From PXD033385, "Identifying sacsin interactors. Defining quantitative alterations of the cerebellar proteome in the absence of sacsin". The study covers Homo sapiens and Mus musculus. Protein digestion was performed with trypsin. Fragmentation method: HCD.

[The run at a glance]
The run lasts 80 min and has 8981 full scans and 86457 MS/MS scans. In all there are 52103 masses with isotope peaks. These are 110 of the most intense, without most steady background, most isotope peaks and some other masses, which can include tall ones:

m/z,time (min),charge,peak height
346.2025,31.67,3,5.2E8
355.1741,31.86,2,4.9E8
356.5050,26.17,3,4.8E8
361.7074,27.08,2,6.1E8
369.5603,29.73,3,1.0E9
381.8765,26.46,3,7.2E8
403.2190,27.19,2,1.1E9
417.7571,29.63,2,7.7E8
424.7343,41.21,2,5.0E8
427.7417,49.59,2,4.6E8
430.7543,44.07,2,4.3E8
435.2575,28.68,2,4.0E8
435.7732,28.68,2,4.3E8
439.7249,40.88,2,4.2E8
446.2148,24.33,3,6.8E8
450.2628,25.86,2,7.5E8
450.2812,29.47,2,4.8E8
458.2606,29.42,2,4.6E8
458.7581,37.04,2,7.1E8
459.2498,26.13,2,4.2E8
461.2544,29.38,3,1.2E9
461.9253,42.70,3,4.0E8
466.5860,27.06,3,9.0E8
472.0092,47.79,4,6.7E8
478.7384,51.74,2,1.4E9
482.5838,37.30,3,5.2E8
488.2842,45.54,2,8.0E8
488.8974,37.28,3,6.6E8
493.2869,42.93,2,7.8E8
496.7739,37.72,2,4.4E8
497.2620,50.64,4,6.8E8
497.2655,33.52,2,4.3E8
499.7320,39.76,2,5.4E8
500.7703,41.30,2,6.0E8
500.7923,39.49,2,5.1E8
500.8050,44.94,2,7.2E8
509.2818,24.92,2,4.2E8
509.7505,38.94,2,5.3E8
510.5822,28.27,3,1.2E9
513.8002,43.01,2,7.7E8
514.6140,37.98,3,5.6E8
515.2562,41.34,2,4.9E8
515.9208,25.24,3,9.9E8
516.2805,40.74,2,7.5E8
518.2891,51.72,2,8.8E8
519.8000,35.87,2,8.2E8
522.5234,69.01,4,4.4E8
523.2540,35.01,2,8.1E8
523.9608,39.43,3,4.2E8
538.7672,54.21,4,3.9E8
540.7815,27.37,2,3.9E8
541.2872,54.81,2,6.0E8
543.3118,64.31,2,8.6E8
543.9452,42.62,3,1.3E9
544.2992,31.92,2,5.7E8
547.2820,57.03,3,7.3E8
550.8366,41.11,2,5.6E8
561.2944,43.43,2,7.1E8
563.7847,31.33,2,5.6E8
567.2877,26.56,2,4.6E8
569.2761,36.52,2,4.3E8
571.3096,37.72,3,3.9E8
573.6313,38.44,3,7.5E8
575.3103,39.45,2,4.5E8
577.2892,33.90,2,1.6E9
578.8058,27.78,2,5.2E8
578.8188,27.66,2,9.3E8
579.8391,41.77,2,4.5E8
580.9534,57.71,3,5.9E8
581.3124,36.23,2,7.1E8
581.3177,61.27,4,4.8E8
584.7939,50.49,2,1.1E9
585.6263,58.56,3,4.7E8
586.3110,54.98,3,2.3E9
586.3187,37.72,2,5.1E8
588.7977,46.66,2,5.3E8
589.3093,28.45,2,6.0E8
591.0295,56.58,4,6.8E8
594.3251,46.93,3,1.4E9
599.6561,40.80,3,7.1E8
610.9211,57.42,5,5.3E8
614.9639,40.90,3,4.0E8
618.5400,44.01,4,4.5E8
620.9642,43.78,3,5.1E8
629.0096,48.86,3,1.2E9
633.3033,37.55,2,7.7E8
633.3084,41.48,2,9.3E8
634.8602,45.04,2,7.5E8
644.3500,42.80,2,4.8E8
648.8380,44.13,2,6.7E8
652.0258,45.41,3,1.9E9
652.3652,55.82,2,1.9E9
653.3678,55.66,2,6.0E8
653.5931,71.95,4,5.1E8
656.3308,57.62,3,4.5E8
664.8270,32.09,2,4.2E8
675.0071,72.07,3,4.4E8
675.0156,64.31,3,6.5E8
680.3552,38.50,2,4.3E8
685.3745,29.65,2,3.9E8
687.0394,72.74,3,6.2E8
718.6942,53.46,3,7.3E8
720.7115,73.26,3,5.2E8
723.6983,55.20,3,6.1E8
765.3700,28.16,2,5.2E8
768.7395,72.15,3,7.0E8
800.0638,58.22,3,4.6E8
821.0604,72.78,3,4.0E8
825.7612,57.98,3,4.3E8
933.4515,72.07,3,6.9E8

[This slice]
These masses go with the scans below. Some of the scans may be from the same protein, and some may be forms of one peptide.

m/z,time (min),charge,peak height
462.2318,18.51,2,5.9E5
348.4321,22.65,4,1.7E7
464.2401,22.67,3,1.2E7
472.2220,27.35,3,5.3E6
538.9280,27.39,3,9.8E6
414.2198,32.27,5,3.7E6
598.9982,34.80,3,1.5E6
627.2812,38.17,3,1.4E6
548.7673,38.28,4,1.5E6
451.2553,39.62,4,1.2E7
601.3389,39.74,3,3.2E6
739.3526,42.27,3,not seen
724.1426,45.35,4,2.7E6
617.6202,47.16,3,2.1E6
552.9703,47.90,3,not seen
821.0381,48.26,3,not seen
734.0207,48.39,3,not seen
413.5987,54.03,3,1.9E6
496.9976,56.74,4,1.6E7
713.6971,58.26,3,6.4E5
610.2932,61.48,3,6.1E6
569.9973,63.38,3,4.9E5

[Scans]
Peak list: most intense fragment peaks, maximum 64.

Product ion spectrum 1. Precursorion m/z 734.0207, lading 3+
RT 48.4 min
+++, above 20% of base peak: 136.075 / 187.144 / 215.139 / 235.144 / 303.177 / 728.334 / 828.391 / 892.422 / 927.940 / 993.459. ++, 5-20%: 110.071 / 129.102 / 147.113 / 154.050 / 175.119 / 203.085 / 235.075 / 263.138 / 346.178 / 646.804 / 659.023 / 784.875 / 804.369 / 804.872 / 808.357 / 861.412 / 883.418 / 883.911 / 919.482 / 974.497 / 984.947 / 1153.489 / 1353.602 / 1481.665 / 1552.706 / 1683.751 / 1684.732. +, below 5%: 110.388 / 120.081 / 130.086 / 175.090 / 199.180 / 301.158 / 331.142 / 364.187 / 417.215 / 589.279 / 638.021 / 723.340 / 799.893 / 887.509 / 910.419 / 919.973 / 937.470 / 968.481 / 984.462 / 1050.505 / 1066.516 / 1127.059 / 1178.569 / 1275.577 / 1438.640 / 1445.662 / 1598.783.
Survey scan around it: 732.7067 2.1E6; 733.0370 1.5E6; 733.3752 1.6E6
Assignment: TLMAQSIYGGRVDNEFDQR
Match probability: 99%
Runners-up: nothing close
Assigned peaks: 187.144: a2, 993.459: y17++, 927.940: y16++, 215.139: b2, 303.177: y2, 828.391: y14++, 892.422: y15++, 136.075: immonium Y, 728.334: y12++, 784.875: y13++, 346.178: b3, 883.911: y15-NH3++, 808.357: y6, 646.804: y11++, 984.947: y17-NH3++, 175.119: y1, 203.085: int MA, 883.418: b16-NH3++, 175.090: int MA-CO, 984.462: y17-H2O++, 331.142: int MAQ, 417.215: b4, 120.081: immonium F, 364.187: int SIY, 1438.640: y12-NH3, 1275.577: y11-NH3

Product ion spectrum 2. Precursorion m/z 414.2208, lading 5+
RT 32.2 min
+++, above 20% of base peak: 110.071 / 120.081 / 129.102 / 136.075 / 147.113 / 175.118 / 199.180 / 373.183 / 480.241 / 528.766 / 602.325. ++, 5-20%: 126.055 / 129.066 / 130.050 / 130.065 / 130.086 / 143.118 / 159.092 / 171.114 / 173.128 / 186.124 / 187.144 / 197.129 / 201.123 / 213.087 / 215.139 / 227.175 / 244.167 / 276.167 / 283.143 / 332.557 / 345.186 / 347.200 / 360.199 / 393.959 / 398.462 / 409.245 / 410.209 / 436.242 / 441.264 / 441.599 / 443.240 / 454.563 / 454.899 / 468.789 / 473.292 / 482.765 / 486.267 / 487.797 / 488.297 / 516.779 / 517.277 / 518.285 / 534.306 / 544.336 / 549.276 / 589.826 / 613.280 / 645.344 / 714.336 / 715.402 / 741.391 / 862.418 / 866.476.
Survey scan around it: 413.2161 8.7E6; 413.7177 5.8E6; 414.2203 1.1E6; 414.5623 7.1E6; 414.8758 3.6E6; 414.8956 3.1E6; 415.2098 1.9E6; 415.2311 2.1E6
Assignment: RSELEEQQMHLNVGLRK
Match probability: 90%
Runners-up: nothing close
Assigned peaks: 129.102: y1-H2O, 373.183: b3, 110.071: immonium H, 147.113: y1, 486.267: b4, 130.086: y1-NH3, 589.826: y10-NH3++, 345.186: a3, 468.789: y8++, 534.306: y9++

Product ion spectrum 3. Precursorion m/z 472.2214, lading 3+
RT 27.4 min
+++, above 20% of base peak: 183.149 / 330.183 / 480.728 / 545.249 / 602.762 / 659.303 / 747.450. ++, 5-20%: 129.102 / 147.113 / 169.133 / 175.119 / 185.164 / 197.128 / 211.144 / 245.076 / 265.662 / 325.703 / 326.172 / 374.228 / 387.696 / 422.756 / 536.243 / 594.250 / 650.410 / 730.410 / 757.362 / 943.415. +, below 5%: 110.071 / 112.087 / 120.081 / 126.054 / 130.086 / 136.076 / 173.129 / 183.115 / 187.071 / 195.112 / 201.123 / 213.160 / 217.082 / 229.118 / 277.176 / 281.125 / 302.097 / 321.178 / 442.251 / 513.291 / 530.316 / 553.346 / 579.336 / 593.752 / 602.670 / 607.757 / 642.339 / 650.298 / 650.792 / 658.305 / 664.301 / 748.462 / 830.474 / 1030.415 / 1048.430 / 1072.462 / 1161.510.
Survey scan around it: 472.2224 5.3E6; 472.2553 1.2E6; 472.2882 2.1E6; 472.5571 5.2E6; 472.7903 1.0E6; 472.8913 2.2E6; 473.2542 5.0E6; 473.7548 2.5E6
Assignment: PLDEGEDEAQRR
Match probability: 99%
Runners-up: nothing close
Assigned peaks: 602.762: y10++, 659.303: y11++, 545.249: y9++, 183.149: a2, 330.183: y5++, 480.728: y8++, 175.119: y1, 536.243: y9-H2O++, 211.144: b2, 387.696: y6++, 594.250: y10-NH3++, 265.662: y4++, 326.172: b3, 245.076: int DE, 757.362: y6-NH3, 943.415: y8-NH3, 217.082: int DE-CO, 513.291: y4-NH3, 442.251: y3-NH3, 201.123: int LD-CO, 112.087: immonium R-NH3, 650.792: y11-NH3++, 593.752: y10-H2O++, 229.118: int LD, 302.097: int DEG, 321.178: y5-H2O++, 650.298: y11-H2O++, 1072.462: y9-NH3, 187.071: int EG, 530.316: y4

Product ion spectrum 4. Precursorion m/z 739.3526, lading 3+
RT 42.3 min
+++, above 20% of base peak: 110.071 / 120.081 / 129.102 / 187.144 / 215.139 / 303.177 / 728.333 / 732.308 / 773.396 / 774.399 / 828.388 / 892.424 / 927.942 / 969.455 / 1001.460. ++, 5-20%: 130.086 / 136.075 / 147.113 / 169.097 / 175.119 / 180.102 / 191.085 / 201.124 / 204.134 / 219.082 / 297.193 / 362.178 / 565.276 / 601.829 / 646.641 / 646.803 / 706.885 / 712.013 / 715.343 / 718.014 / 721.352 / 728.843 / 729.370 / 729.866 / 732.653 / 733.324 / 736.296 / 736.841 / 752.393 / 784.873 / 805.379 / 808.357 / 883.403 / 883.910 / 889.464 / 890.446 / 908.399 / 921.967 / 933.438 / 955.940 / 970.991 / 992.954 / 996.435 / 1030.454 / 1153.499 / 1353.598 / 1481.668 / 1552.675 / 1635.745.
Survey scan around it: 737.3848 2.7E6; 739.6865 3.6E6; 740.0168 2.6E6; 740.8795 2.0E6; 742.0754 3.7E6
Relative to scan 1, this peptide measures about 16.00 Da heavier. Recurring here: scan 1's y2, y6, y11++, y12++, y13++, y14++, y15++ and y16++. Shifted by that mass, divided by the ion's charge: scan 1's b3 to 362.178, y17++ to 1001.460.
Assignment: TLM[+15.9949]AQSIYGGRVDNEFDQR
Match probability: 99%
Runners-up: nothing close
Assigned peaks: 927.942: y16++, 828.388: y14++, 303.177: y2, 1001.460: y17++, 187.144: a2, 969.455: y17-CH4SO++, 892.424: y15++, 728.333: y12++, 120.081: immonium F, 215.139: b2, 136.075: immonium Y, 784.873: y13++, 175.119: y1, 646.803: y11++, 883.910: y15-NH3++, 718.014: precursor-CH4SO+++, 808.357: y6, 362.178: b3, 191.085: int M[+15.9949]A-CO, 992.954: y17-NH3++, 201.124: int SI, 219.082: int M[+15.9949]A, 883.403: y15-H2O++, 565.276: y4

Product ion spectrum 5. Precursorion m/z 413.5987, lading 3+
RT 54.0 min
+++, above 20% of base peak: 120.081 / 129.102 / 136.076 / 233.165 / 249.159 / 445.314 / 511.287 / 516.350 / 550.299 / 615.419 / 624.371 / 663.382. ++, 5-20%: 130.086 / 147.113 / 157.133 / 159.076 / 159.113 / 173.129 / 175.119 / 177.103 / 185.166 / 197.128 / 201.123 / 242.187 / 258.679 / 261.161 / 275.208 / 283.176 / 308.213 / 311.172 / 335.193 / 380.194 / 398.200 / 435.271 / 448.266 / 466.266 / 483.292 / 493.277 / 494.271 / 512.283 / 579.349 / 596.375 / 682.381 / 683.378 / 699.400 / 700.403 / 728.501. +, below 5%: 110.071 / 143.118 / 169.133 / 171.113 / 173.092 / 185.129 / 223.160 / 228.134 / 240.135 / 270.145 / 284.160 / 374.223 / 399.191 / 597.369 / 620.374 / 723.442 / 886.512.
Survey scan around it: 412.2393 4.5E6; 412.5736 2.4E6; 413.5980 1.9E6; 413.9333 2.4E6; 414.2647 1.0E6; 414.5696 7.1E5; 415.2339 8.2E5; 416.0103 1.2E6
Assignment: NT[-18.0106]ISLLVAGLKK
Match probability: 50%
Runners-up: NTIS[-18.0106]LLVAGLKK, 35%
These differ only in where the modification sits.
Assigned peaks (best match): 129.102: y1-H2O, 516.350: y5, 624.371: b6, 445.314: y4, 615.419: y6, 511.287: b5, 275.208: y2, 493.277: b5-H2O, 147.113: y1, 283.176: a3, 258.679: y5++, 398.200: b4, 596.375: a6, 311.172: b3, 130.086: y1-NH3, 728.501: y7, 308.213: y6++, 483.292: a5, 380.194: b4-H2O, 228.134: int VAG, 723.442: b7, 284.160: int T[-18.0106]IS, 223.160: y4++

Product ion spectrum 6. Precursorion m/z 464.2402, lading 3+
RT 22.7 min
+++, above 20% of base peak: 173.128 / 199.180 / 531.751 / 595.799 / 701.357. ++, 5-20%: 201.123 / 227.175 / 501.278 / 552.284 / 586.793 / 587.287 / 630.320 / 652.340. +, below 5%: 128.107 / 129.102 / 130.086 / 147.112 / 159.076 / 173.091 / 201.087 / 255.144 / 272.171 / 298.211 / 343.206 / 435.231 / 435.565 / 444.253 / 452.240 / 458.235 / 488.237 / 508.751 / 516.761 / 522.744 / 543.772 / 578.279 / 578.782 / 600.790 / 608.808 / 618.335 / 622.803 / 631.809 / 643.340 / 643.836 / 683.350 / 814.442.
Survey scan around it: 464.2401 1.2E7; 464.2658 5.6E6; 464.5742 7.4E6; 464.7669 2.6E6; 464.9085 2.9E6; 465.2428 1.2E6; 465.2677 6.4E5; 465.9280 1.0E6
Assignment: SLSAERERWEK
Match probability: 99%
Runners-up: nothing close
Assigned peaks: 595.799: y9++, 173.128: a2, 587.287: y9-NH3++, 652.340: y10++, 201.123: b2, 552.284: y8++, 586.793: y9-H2O++, 458.235: precursor-H2O+++, 129.102: y1-H2O, 147.112: y1, 452.240: y6++, 435.565: y10+++ iso1, 435.231: y10+++, 622.803: b10++, 130.086: y1-NH3, 201.087: int AE, 488.237: b5, 173.091: int AE-CO, 643.340: y10-H2O++, 159.076: int SA, 543.772: y8-NH3++, 618.335: y4, 516.761: y7++
Likely co-fragmented peptide: LIAEGTAPR (2+), giving 227.175: b2, 272.171: y2, 298.211: b3, 343.206: y3, 444.253: y4, 501.278: y5, 630.320: y6, 701.357: y7, 814.442: y8

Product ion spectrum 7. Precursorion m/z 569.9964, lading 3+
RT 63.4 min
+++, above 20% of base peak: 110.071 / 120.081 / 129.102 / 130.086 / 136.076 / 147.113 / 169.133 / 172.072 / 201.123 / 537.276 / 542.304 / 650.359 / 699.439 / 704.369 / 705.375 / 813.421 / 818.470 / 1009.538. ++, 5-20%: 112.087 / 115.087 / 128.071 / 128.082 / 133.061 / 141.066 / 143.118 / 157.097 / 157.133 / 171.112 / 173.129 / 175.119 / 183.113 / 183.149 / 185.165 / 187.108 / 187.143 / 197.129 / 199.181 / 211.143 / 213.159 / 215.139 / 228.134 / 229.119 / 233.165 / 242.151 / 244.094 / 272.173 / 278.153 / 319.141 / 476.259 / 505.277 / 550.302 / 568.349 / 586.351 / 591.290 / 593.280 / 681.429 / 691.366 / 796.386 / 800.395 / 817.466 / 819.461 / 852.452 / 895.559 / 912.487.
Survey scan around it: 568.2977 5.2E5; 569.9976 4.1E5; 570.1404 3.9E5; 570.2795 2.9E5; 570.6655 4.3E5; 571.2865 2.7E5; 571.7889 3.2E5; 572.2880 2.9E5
Assignment: KASVVTLPVYLNFTR
Match probability: 99%
Runners-up: nothing close
Assigned peaks: 120.081: immonium F, 136.076: immonium Y, 813.421: y6, 699.439: b7, 650.359: y5, 537.276: y4, 1009.538: y8, 912.487: y7, 175.119: y1, 183.113: b2-NH3, 895.559: b9, 505.277: y8++, 796.386: y6-NH3, 586.351: b6, 568.349: b6-H2O, 681.429: b7-H2O, 112.087: immonium R-NH3

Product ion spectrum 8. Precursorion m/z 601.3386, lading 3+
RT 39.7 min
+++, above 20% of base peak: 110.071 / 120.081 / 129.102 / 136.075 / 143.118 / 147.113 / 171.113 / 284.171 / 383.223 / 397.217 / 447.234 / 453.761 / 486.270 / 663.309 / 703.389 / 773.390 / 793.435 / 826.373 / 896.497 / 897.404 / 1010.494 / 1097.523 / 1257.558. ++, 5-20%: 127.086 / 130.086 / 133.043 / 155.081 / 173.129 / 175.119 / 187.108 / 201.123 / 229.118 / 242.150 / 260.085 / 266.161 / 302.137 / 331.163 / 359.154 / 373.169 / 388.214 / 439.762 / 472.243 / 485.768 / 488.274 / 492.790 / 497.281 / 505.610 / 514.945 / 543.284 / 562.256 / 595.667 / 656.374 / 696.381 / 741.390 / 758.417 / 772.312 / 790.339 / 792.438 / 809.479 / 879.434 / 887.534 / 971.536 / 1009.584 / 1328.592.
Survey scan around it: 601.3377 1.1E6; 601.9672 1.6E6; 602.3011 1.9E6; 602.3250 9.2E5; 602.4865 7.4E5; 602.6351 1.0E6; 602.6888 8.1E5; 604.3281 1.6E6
Assignment: GLRDLTHLSLANNHIK
Match probability: 95%
Runners-up: nothing close
Assigned peaks: 110.071: immonium H, 129.102: y1-H2O, 143.118: a2, 397.217: b7++, 171.113: b2, 147.113: y1, 896.497: y8, 793.435: b7, 486.270: int RDLT, 703.389: b13++, 453.761: b8++, 656.374: b6, 130.086: y1-NH3, 497.281: b9++, 792.438: y7-NH3, 388.214: b7-H2O++, 696.381: y6, 488.274: b9-H2O++, 1009.584: y9, 809.479: y7, 595.667: precursor-NH3+++

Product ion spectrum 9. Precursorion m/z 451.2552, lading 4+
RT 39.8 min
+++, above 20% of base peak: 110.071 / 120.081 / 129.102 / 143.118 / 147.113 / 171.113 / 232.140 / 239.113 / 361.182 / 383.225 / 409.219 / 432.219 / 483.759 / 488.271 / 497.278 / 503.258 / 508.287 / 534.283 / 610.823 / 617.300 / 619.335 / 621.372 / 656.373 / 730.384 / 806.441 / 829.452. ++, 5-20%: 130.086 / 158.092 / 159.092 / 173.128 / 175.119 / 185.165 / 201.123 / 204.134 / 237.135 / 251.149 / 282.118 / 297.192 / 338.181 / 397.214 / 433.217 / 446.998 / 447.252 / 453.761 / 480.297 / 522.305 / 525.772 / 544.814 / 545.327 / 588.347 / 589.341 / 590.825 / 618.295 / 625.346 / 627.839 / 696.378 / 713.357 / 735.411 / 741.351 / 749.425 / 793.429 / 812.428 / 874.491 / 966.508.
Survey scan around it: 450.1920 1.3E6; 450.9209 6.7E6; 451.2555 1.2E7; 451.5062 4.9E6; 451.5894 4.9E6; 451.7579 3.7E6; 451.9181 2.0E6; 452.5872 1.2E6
The same neutral mass as scan 8, at another charge and at about the same time. The peaks in common include scan 8's b2, b6, b7, b8++, b9++, y1 and y6.
Assignment: GLRDLTHLSLANNHIK
Match probability: 99%
Runners-up: nothing close
Assigned peaks: 110.071: immonium H, 497.278: b9++, 129.102: y1-H2O, 143.118: a2, 171.113: b2, 488.271: b9-H2O++, 147.113: y1, 656.373: b6, 130.086: y1-NH3, 338.181: int HLS, 544.814: b10-H2O++, 696.378: y6, 453.761: b8++, 793.429: b7, 446.998: precursor-NH3++++, 589.341: b11++, 447.252: precursor-NH3++++ iso1, 625.346: y5
Likely co-fragmented peptide: LGITHVLNAAEGR (3+), giving 175.119: y1, 232.140: y2, 361.182: y3, 432.219: y4, 503.258: y5, 522.305: b5, 617.300: y6, 621.372: b6, 730.384: y7, 829.452: y8, 966.508: y9

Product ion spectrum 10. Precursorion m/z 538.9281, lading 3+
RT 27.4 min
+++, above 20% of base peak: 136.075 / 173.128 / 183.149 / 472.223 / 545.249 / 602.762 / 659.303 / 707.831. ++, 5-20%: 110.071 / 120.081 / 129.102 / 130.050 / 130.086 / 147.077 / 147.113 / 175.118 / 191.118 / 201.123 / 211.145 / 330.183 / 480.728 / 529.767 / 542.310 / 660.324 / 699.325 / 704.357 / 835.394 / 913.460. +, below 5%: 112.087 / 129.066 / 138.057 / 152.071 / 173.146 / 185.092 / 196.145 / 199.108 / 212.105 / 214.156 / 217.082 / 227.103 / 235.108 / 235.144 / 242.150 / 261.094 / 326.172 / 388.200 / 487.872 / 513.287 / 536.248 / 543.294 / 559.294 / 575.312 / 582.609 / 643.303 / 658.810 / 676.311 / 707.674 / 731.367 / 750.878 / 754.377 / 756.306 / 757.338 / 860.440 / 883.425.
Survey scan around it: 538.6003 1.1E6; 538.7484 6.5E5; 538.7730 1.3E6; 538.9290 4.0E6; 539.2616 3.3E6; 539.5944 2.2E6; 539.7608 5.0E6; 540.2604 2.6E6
Relative to scan 3, the neutral mass is about 200.12 Da heavier. Recurring here: scan 3's y1, y5++, y8++, y9++, y10++ and y11++.
Assignment: SIPLDEGEDEAQRR
Match probability: 99%
Runners-up: nothing close
Assigned peaks: 707.831: y12++, 602.762: y10++, 173.128: a2, 659.303: y11++, 472.223: y12+++, 183.149: int IP-CO, 545.249: y9++, 480.728: y8++, 175.118: y1, 201.123: b2, 330.183: y5++, 211.145: int IP, 536.248: y9-H2O++, 513.287: y4-NH3, 326.172: int PLD, 112.087: immonium R-NH3

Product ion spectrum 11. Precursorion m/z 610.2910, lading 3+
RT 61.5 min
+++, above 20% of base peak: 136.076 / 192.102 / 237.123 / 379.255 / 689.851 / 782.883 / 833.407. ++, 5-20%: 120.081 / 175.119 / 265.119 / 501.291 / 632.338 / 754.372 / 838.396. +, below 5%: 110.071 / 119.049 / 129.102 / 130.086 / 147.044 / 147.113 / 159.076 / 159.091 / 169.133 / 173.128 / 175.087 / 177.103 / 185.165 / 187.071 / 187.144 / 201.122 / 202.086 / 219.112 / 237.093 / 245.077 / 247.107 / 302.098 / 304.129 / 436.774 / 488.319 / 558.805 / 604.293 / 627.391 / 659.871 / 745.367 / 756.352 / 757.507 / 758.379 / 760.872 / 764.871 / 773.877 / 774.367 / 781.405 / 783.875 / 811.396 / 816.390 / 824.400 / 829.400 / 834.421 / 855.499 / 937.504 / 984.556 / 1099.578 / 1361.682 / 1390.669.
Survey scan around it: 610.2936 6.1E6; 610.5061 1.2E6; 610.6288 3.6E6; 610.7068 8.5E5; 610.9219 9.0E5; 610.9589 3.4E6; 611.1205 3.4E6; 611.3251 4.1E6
Assignment: YTGEDFDEDLRTVLR
Match probability: 90%
Runners-up: nothing close
Assigned peaks: 782.883: y13++, 136.076: immonium Y, 833.407: y14++, 237.123: a2, 689.851: y11++, 379.255: y6++, 632.338: y10++, 501.291: y8++, 265.119: b2, 175.119: y1, 120.081: immonium F, 754.372: y12++, 558.805: y9++, 824.400: y14-H2O++, 1099.578: y9-NH3, 436.774: y7++, 757.507: y6, 159.076: int TG, 304.129: b3-H2O, 773.877: y13-H2O++, 247.107: b2-H2O, 302.098: int GED, 774.367: y13-NH3++, 187.071: int GE, 173.128: int TV-CO, 745.367: y12-H2O++, 604.293: precursor-H2O+++, 201.122: int TV, 855.499: y7-NH3, 488.319: y4, 984.556: y8-NH3, 245.077: int ED, 627.391: y5-NH3

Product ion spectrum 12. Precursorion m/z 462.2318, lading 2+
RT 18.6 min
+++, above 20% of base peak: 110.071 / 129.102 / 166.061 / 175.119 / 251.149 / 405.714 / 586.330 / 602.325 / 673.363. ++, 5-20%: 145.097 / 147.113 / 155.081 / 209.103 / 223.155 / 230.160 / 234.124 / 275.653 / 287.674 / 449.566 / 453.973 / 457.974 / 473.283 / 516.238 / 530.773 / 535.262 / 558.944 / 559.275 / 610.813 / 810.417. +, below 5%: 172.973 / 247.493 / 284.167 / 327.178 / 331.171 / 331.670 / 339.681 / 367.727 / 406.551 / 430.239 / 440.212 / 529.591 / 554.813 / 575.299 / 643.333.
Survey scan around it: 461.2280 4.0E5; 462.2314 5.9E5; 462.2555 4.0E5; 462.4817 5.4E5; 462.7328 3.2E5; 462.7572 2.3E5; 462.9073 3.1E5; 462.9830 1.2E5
Assignment: no peptide assigned

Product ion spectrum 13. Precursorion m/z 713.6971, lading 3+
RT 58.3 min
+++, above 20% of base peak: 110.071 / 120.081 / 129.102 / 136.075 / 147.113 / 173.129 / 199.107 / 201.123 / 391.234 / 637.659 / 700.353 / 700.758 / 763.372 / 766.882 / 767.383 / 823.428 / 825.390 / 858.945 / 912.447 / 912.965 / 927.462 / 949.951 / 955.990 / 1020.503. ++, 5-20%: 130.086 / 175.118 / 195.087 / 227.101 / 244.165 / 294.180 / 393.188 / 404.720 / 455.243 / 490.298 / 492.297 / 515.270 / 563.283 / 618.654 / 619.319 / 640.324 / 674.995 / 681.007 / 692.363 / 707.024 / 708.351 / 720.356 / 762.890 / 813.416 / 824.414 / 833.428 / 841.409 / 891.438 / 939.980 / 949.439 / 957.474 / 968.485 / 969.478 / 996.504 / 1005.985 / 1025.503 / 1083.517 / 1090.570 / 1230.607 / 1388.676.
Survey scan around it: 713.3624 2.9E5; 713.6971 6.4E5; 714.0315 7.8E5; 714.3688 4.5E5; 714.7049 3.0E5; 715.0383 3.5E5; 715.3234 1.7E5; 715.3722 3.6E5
Assignment: KLGTDVHGTFSYLDDVPFK
Match probability: 99%
Runners-up: nothing close
Assigned peaks: 129.102: y1-H2O, 391.234: y3, 110.071: immonium H, 120.081: immonium F, 147.113: y1, 136.075: immonium Y, 825.390: b15++, 763.372: y13++, 1083.517: y9, 1005.985: y18++, 490.298: y4, 455.243: b9++, 1388.676: y12, 130.086: y1-NH3, 949.439: y17++, 294.180: y2, 1230.607: y10, 563.283: b11-H2O++, 996.504: y8, 404.720: b8++, 833.428: y7, 720.356: y6

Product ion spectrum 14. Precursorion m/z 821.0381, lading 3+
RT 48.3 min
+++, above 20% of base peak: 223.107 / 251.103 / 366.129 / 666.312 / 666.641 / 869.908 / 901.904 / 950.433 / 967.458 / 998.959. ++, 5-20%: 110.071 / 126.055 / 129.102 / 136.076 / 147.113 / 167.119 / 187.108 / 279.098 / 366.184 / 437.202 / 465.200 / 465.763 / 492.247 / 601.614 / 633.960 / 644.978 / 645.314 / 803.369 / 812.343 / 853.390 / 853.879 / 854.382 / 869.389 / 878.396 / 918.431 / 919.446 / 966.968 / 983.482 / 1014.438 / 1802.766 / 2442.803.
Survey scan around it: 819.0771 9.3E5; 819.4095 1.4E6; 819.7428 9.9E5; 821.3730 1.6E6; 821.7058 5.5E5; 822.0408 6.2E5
Assignment: SYDVPPPPM[+15.9949]EPDHPFYS[+27.9949]NISK
Match probability: 15%
Runners-up: SYDVPPPPM[+15.9949]EPDHPFYSNIS[+27.9949]K, 15%
These differ only in where the modification sits.
Assigned peaks (best match): 366.129: b3, 998.959: y17++, 901.904: y15++, 223.107: a2, 251.103: b2, 950.433: y16++, 869.908: y15-CH4SO++, 983.482: y8, 966.968: y17-CH4SO++, 918.431: y16-CH4SO++, 492.247: y8++, 437.202: a4, 465.200: b4, 853.390: y14++, 110.071: immonium H, 129.102: y1-H2O, 279.098: int YD, 147.113: y1, 136.076: immonium Y

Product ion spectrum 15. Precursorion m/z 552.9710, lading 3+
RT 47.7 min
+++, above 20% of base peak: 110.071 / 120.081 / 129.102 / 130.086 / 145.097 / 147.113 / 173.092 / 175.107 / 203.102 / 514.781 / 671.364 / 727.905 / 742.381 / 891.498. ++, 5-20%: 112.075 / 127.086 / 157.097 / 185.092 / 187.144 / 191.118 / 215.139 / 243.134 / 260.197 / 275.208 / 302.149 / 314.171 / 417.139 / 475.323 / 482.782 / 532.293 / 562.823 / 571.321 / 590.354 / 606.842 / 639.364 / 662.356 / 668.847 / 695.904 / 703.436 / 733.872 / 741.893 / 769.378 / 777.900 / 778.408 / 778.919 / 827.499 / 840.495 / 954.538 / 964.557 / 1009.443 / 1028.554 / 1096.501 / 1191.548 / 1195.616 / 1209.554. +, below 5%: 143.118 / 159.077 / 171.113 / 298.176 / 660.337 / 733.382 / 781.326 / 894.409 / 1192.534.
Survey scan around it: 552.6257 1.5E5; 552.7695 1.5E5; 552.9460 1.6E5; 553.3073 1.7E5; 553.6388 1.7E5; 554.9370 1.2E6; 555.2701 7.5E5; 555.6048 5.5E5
Assignment: TTIEAIHGLM[+15.9949]SQVIK
Match probability: 99%
Runners-up: nothing close
Assigned peaks: 129.102: y1-H2O, 130.086: y1-NH3, 147.113: y1, 175.107: a2, 727.905: y13++, 110.071: immonium H, 203.102: b2, 514.781: y9++, 671.364: y12++, 891.498: y8, 1028.554: y9, 314.171: int IEA, 606.842: y11++, 827.499: y8-CH4SO, 695.904: y13-CH4SO++, 260.197: y2, 662.356: y12-H2O++, 185.092: b2-H2O, 964.557: y9-CH4SO, 482.782: y9-CH4SO++, 639.364: y12-CH4SO++, 571.321: y10++, 298.176: b3-H2O

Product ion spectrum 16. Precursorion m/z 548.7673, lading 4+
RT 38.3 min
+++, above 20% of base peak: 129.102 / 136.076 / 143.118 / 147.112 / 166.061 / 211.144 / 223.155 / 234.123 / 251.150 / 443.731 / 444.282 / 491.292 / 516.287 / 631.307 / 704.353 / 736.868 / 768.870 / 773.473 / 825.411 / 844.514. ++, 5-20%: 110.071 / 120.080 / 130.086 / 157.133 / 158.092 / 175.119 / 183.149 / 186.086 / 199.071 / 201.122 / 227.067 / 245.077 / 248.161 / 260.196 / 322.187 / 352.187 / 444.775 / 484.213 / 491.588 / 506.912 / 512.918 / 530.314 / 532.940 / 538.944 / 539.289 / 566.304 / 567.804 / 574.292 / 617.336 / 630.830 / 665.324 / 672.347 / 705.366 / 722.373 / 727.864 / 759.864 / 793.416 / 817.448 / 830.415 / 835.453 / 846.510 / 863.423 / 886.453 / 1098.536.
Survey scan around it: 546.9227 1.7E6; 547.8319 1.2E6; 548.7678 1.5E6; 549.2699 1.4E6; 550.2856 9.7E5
Assignment: EDINAIEM[+15.9949]EEDKRDLISR
Match probability: 99%
Runners-up: nothing close
Assigned peaks: 768.870: y12++, 736.868: y12-CH4SO++, 444.282: y7++, 704.353: y11++, 825.411: y13++, 630.830: y10++, 759.864: y12-H2O++, 672.347: y11-CH4SO++, 175.119: y1, 158.092: y1-NH3, 566.304: y9++, 793.416: y13-CH4SO++, 227.067: b2-H2O, 512.918: y12+++, 574.292: y14+++, 245.077: b2

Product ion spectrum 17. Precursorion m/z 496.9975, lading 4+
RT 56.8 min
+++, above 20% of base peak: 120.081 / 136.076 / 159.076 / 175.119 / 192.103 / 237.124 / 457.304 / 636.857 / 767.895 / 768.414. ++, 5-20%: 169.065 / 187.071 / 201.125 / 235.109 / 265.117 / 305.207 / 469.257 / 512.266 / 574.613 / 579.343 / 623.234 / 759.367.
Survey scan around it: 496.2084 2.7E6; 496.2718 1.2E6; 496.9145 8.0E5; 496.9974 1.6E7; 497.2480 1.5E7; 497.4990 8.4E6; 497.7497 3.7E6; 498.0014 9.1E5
Compared with scan 11, this peptide measures about 156.11 Da heavier. Recurring here: scan 11's b2 and y1. Shifted by that mass, divided by the ion's charge: that scan's y6++ to 457.304 (y7++ here), y8++ to 579.343 (y9++ here), y9++ to 636.857 (y10++ here), y11++ to 767.895 (y12++ here).
Assignment: YTGEDFDEDLRTVLRR
Match probability: 90%
Runners-up: nothing close
Assigned peaks: 136.076: immonium Y, 120.081: immonium F, 767.895: y12++, 457.304: y7++, 636.857: y10++, 159.076: int TG, 237.124: a2, 175.119: y1, 305.207: y7+++, 512.266: y12+++, 579.343: y9++, 265.117: b2, 187.071: int GE, 201.125: int TV

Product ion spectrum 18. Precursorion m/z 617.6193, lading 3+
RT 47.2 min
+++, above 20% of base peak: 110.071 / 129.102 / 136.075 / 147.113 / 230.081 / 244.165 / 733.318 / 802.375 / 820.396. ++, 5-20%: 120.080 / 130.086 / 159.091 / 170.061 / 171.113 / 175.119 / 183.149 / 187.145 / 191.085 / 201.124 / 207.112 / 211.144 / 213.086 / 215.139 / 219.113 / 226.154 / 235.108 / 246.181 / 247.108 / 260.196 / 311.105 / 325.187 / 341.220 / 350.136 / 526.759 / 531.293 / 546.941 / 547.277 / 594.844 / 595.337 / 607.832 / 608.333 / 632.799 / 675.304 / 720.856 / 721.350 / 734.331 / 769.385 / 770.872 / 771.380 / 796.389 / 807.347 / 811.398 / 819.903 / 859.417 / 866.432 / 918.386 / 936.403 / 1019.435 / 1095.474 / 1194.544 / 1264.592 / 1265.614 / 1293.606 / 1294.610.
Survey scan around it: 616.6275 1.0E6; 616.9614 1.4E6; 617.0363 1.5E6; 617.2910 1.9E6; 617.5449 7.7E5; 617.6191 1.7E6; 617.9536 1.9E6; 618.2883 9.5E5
Assignment: YADLTEDQLPSC[+57.0215]ES[-18.0106]LK
Match probability: 10%
Runners-up: YADLTEDQLPS[-18.0106]C[+57.0215]ESLK, 10%; YADLTEDQLPSC[+57.0215]E[-18.0106]SLK, 10%
These differ only in where the modification sits.
Assigned peaks (best match): 136.075: immonium Y, 802.375: y7, 147.113: y1, 129.102: y1-H2O, 130.086: y1-NH3, 350.136: b3, 207.112: a2, 235.108: b2, 918.386: b8-H2O, 260.196: y2, 936.403: b8, 675.304: b6-H2O

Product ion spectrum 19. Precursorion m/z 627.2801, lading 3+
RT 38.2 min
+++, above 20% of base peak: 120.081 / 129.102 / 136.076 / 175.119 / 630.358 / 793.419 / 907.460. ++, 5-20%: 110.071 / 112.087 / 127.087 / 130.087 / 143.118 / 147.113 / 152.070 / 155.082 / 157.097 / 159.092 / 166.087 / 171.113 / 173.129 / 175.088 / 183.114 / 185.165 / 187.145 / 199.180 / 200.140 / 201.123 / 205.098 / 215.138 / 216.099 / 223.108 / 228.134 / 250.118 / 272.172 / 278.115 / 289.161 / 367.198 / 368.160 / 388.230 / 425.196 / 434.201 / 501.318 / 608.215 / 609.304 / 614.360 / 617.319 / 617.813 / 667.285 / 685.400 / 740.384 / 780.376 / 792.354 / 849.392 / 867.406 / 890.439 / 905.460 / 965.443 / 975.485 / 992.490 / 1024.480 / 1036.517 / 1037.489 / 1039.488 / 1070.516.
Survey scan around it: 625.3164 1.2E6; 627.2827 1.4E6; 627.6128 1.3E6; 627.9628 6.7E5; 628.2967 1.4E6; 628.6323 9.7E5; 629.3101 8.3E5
Assignment: NYM[+15.9949]SNPSYNYEIVNR
Match probability: 99%
Runners-up: nothing close
Assigned peaks: 136.076: immonium Y, 907.460: y7, 793.419: y6, 175.119: y1, 630.358: y5, 501.318: y4, 250.118: a2, 278.115: b2, 388.230: y3, 1070.516: y8, 112.087: immonium R-NH3, 289.161: y2, 608.215: b5-H2O, 890.439: y7-NH3

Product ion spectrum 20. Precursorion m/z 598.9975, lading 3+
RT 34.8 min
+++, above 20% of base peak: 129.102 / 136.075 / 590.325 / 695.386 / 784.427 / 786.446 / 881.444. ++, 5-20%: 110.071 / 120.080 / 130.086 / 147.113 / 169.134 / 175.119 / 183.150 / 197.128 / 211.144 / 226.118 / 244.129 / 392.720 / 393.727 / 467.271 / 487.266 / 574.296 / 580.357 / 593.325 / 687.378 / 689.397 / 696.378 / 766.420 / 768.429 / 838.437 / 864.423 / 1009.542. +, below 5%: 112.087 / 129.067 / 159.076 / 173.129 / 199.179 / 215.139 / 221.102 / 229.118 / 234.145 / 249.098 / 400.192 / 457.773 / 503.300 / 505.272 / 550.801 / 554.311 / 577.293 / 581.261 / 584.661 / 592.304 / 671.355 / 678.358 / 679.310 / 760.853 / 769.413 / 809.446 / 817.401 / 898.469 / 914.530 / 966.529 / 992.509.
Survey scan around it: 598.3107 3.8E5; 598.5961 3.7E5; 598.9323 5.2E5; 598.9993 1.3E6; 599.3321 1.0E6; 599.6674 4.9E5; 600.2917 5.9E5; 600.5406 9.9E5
Assignment: [+43.0058]-RAPVIDADKPVSSQLR
Match probability: 50%
Runners-up: nothing close
Assigned peaks: 786.446: y7, 881.444: b8, 695.386: b6, 590.325: y5, 393.727: y7++, 689.397: y6, 864.423: b8-NH3, 467.271: b4, 580.357: b5, 175.119: y1, 593.325: precursor-NH3+++, 766.420: b7, 169.134: int PV-CO, 244.129: int DK, 197.128: int PV, 1009.542: b9, 768.429: y7-H2O, 457.773: y8++, 678.358: b6-NH3, 503.300: y4, 992.509: b9-NH3, 550.801: y10++, 112.087: immonium R-NH3, 769.413: y7-NH3, 505.272: b9++, 914.530: y8, 229.118: int ID

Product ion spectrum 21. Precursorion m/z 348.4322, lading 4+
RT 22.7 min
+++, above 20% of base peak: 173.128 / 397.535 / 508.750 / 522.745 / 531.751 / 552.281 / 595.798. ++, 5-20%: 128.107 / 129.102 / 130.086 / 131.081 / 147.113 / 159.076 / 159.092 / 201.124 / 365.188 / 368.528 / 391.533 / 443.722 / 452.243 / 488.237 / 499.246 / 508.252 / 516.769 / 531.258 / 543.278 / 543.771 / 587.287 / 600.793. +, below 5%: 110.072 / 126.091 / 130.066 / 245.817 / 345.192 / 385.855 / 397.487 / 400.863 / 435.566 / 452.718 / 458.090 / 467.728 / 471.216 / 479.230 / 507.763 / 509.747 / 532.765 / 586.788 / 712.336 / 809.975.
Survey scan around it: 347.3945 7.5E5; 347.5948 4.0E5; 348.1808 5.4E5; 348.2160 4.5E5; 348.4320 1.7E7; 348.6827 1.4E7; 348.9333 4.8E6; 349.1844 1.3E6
The same neutral mass as scan 6, at another charge and at about the same time. The peaks in common include scan 6's b2, b5, y1, y6++, y7++, y8++ and y9++.
Assignment: SLSAERERWEK
Match probability: 95%
Runners-up: nothing close
Assigned peaks: 173.128: a2, 397.535: y9+++, 595.798: y9++, 552.281: y8++, 129.102: y1-H2O, 131.081: int SA-CO, 543.771: y8-NH3++, 130.086: y1-NH3, 587.287: y9-NH3++, 147.113: y1, 508.252: y7-NH3++, 365.188: y5-H2O++, 516.769: y7++, 443.722: y6-NH3++, 543.278: y8-H2O++, 488.237: b5, 159.076: int SA, 201.124: b2, 159.092: immonium W, 452.243: y6++, 368.528: y8+++, 586.788: y9-H2O++, 507.763: y7-H2O++, 130.066: y2-NH3++

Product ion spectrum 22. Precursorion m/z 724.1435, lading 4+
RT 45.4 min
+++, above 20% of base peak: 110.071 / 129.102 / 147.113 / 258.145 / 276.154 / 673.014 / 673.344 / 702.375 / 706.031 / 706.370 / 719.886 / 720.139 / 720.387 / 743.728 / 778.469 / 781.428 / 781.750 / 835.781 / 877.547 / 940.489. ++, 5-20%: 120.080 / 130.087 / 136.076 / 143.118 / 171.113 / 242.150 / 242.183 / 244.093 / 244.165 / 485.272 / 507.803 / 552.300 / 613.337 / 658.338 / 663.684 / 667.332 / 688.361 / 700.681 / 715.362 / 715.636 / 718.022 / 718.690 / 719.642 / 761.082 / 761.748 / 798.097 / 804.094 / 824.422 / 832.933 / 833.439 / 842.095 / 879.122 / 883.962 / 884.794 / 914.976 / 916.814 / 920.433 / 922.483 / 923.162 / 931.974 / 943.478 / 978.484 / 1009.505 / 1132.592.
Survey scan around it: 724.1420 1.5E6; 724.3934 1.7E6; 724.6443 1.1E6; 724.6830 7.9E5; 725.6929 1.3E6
Assignment: KLQDQPNIQRTEVNTNHVLIYIEK
Match probability: 99%
Runners-up: nothing close
Assigned peaks: 129.102: y1-H2O, 940.489: b16++, 110.071: immonium H, 720.139: precursor-NH3++++ iso1, 706.370: b18+++ iso1, 673.344: b17+++ iso1, 720.387: precursor-NH3++++ iso2, 147.113: y1, 778.469: y6, 719.886: precursor-NH3++++, 743.728: b19+++, 706.031: b18+++, 673.014: b17+++, 877.547: y7, 276.154: y2, 781.428: b20+++, 835.781: b21+++, 258.145: y2-H2O, 130.087: y1-NH3, 136.076: immonium Y, 922.483: y23+++, 719.642: precursor-H2O++++, 931.974: b16-NH3++, 833.439: b14++ iso1, 761.082: y19+++, 507.803: y8++, 242.150: int LQ, 884.794: y22+++, 832.933: b14++, 842.095: y21+++, 485.272: b4, 824.422: b7, 244.093: int QD, 552.300: y4, 613.337: b5, 242.183: b2, 1132.592: y19-NH3++

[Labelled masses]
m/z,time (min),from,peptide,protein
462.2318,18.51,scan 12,unassigned,-
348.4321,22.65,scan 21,SLSAERERWEK,Dync1h1
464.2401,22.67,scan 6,SLSAERERWEK,Dync1h1
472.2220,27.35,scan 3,PLDEGEDEAQRR,Dync1h1
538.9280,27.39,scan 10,SIPLDEGEDEAQRR,Dync1h1
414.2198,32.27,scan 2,RSELEEQQMHLNVGLRK,Dync1h1
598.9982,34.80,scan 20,[+43.0058]-RAPVIDADKPVSSQLR (only a guess),"Dync1h1, if the peptide is right"
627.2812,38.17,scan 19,NYM[+15.9949]SNPSYNYEIVNR,Dync1h1
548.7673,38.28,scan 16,EDINAIEM[+15.9949]EEDKRDLISR,Rbm25
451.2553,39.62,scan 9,GLRDLTHLSLANNHIK,a variant or close relative of Lgi2
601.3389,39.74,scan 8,GLRDLTHLSLANNHIK,a variant or close relative of Lgi2
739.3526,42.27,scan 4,TLM[+15.9949]AQSIYGGRVDNEFDQR,Dync1h1
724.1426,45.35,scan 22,KLQDQPNIQRTEVNTNHVLIYIEK,Pzp
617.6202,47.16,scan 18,YADLTEDQLPSC[+57.0215]ES[-18.0106]LK (only a guess),"Pgam1, if the peptide is right"
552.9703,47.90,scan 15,TTIEAIHGLM[+15.9949]SQVIK,Cops5
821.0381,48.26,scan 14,SYDVPPPPM[+15.9949]EPDHPFYS[+27.9949]NISK (only a guess),"Pgam1 (or a close relative), if the peptide is right"
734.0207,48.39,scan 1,TLMAQSIYGGRVDNEFDQR,Dync1h1
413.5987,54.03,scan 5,NT[-18.0106]ISLLVAGLKK (site uncertain),Dync1h1
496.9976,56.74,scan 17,YTGEDFDEDLRTVLRR,Dync1h1
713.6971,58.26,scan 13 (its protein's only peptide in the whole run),KLGTDVHGTFSYLDDVPFK,Ubap1 (rests on one peptide)
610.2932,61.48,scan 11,YTGEDFDEDLRTVLR,Dync1h1
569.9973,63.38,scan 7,KASVVTLPVYLNFTR,Dync1h1

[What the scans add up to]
- Scans 1, 2, 3, 4, 5, 6, 7, 10, 11, 17, 19 and 21: 10 peptides of Cytoplasmic dynein 1 heavy chain 1 (Dync1h1, Q9JHU4). These scans cover residues 797-808, 2382-2395, 2965-2980, 3189-3205, 3368-3382, 3479-3489, 4243-4261 and 4599-4613 of its 4644 residues. Scan 20 may belong here too.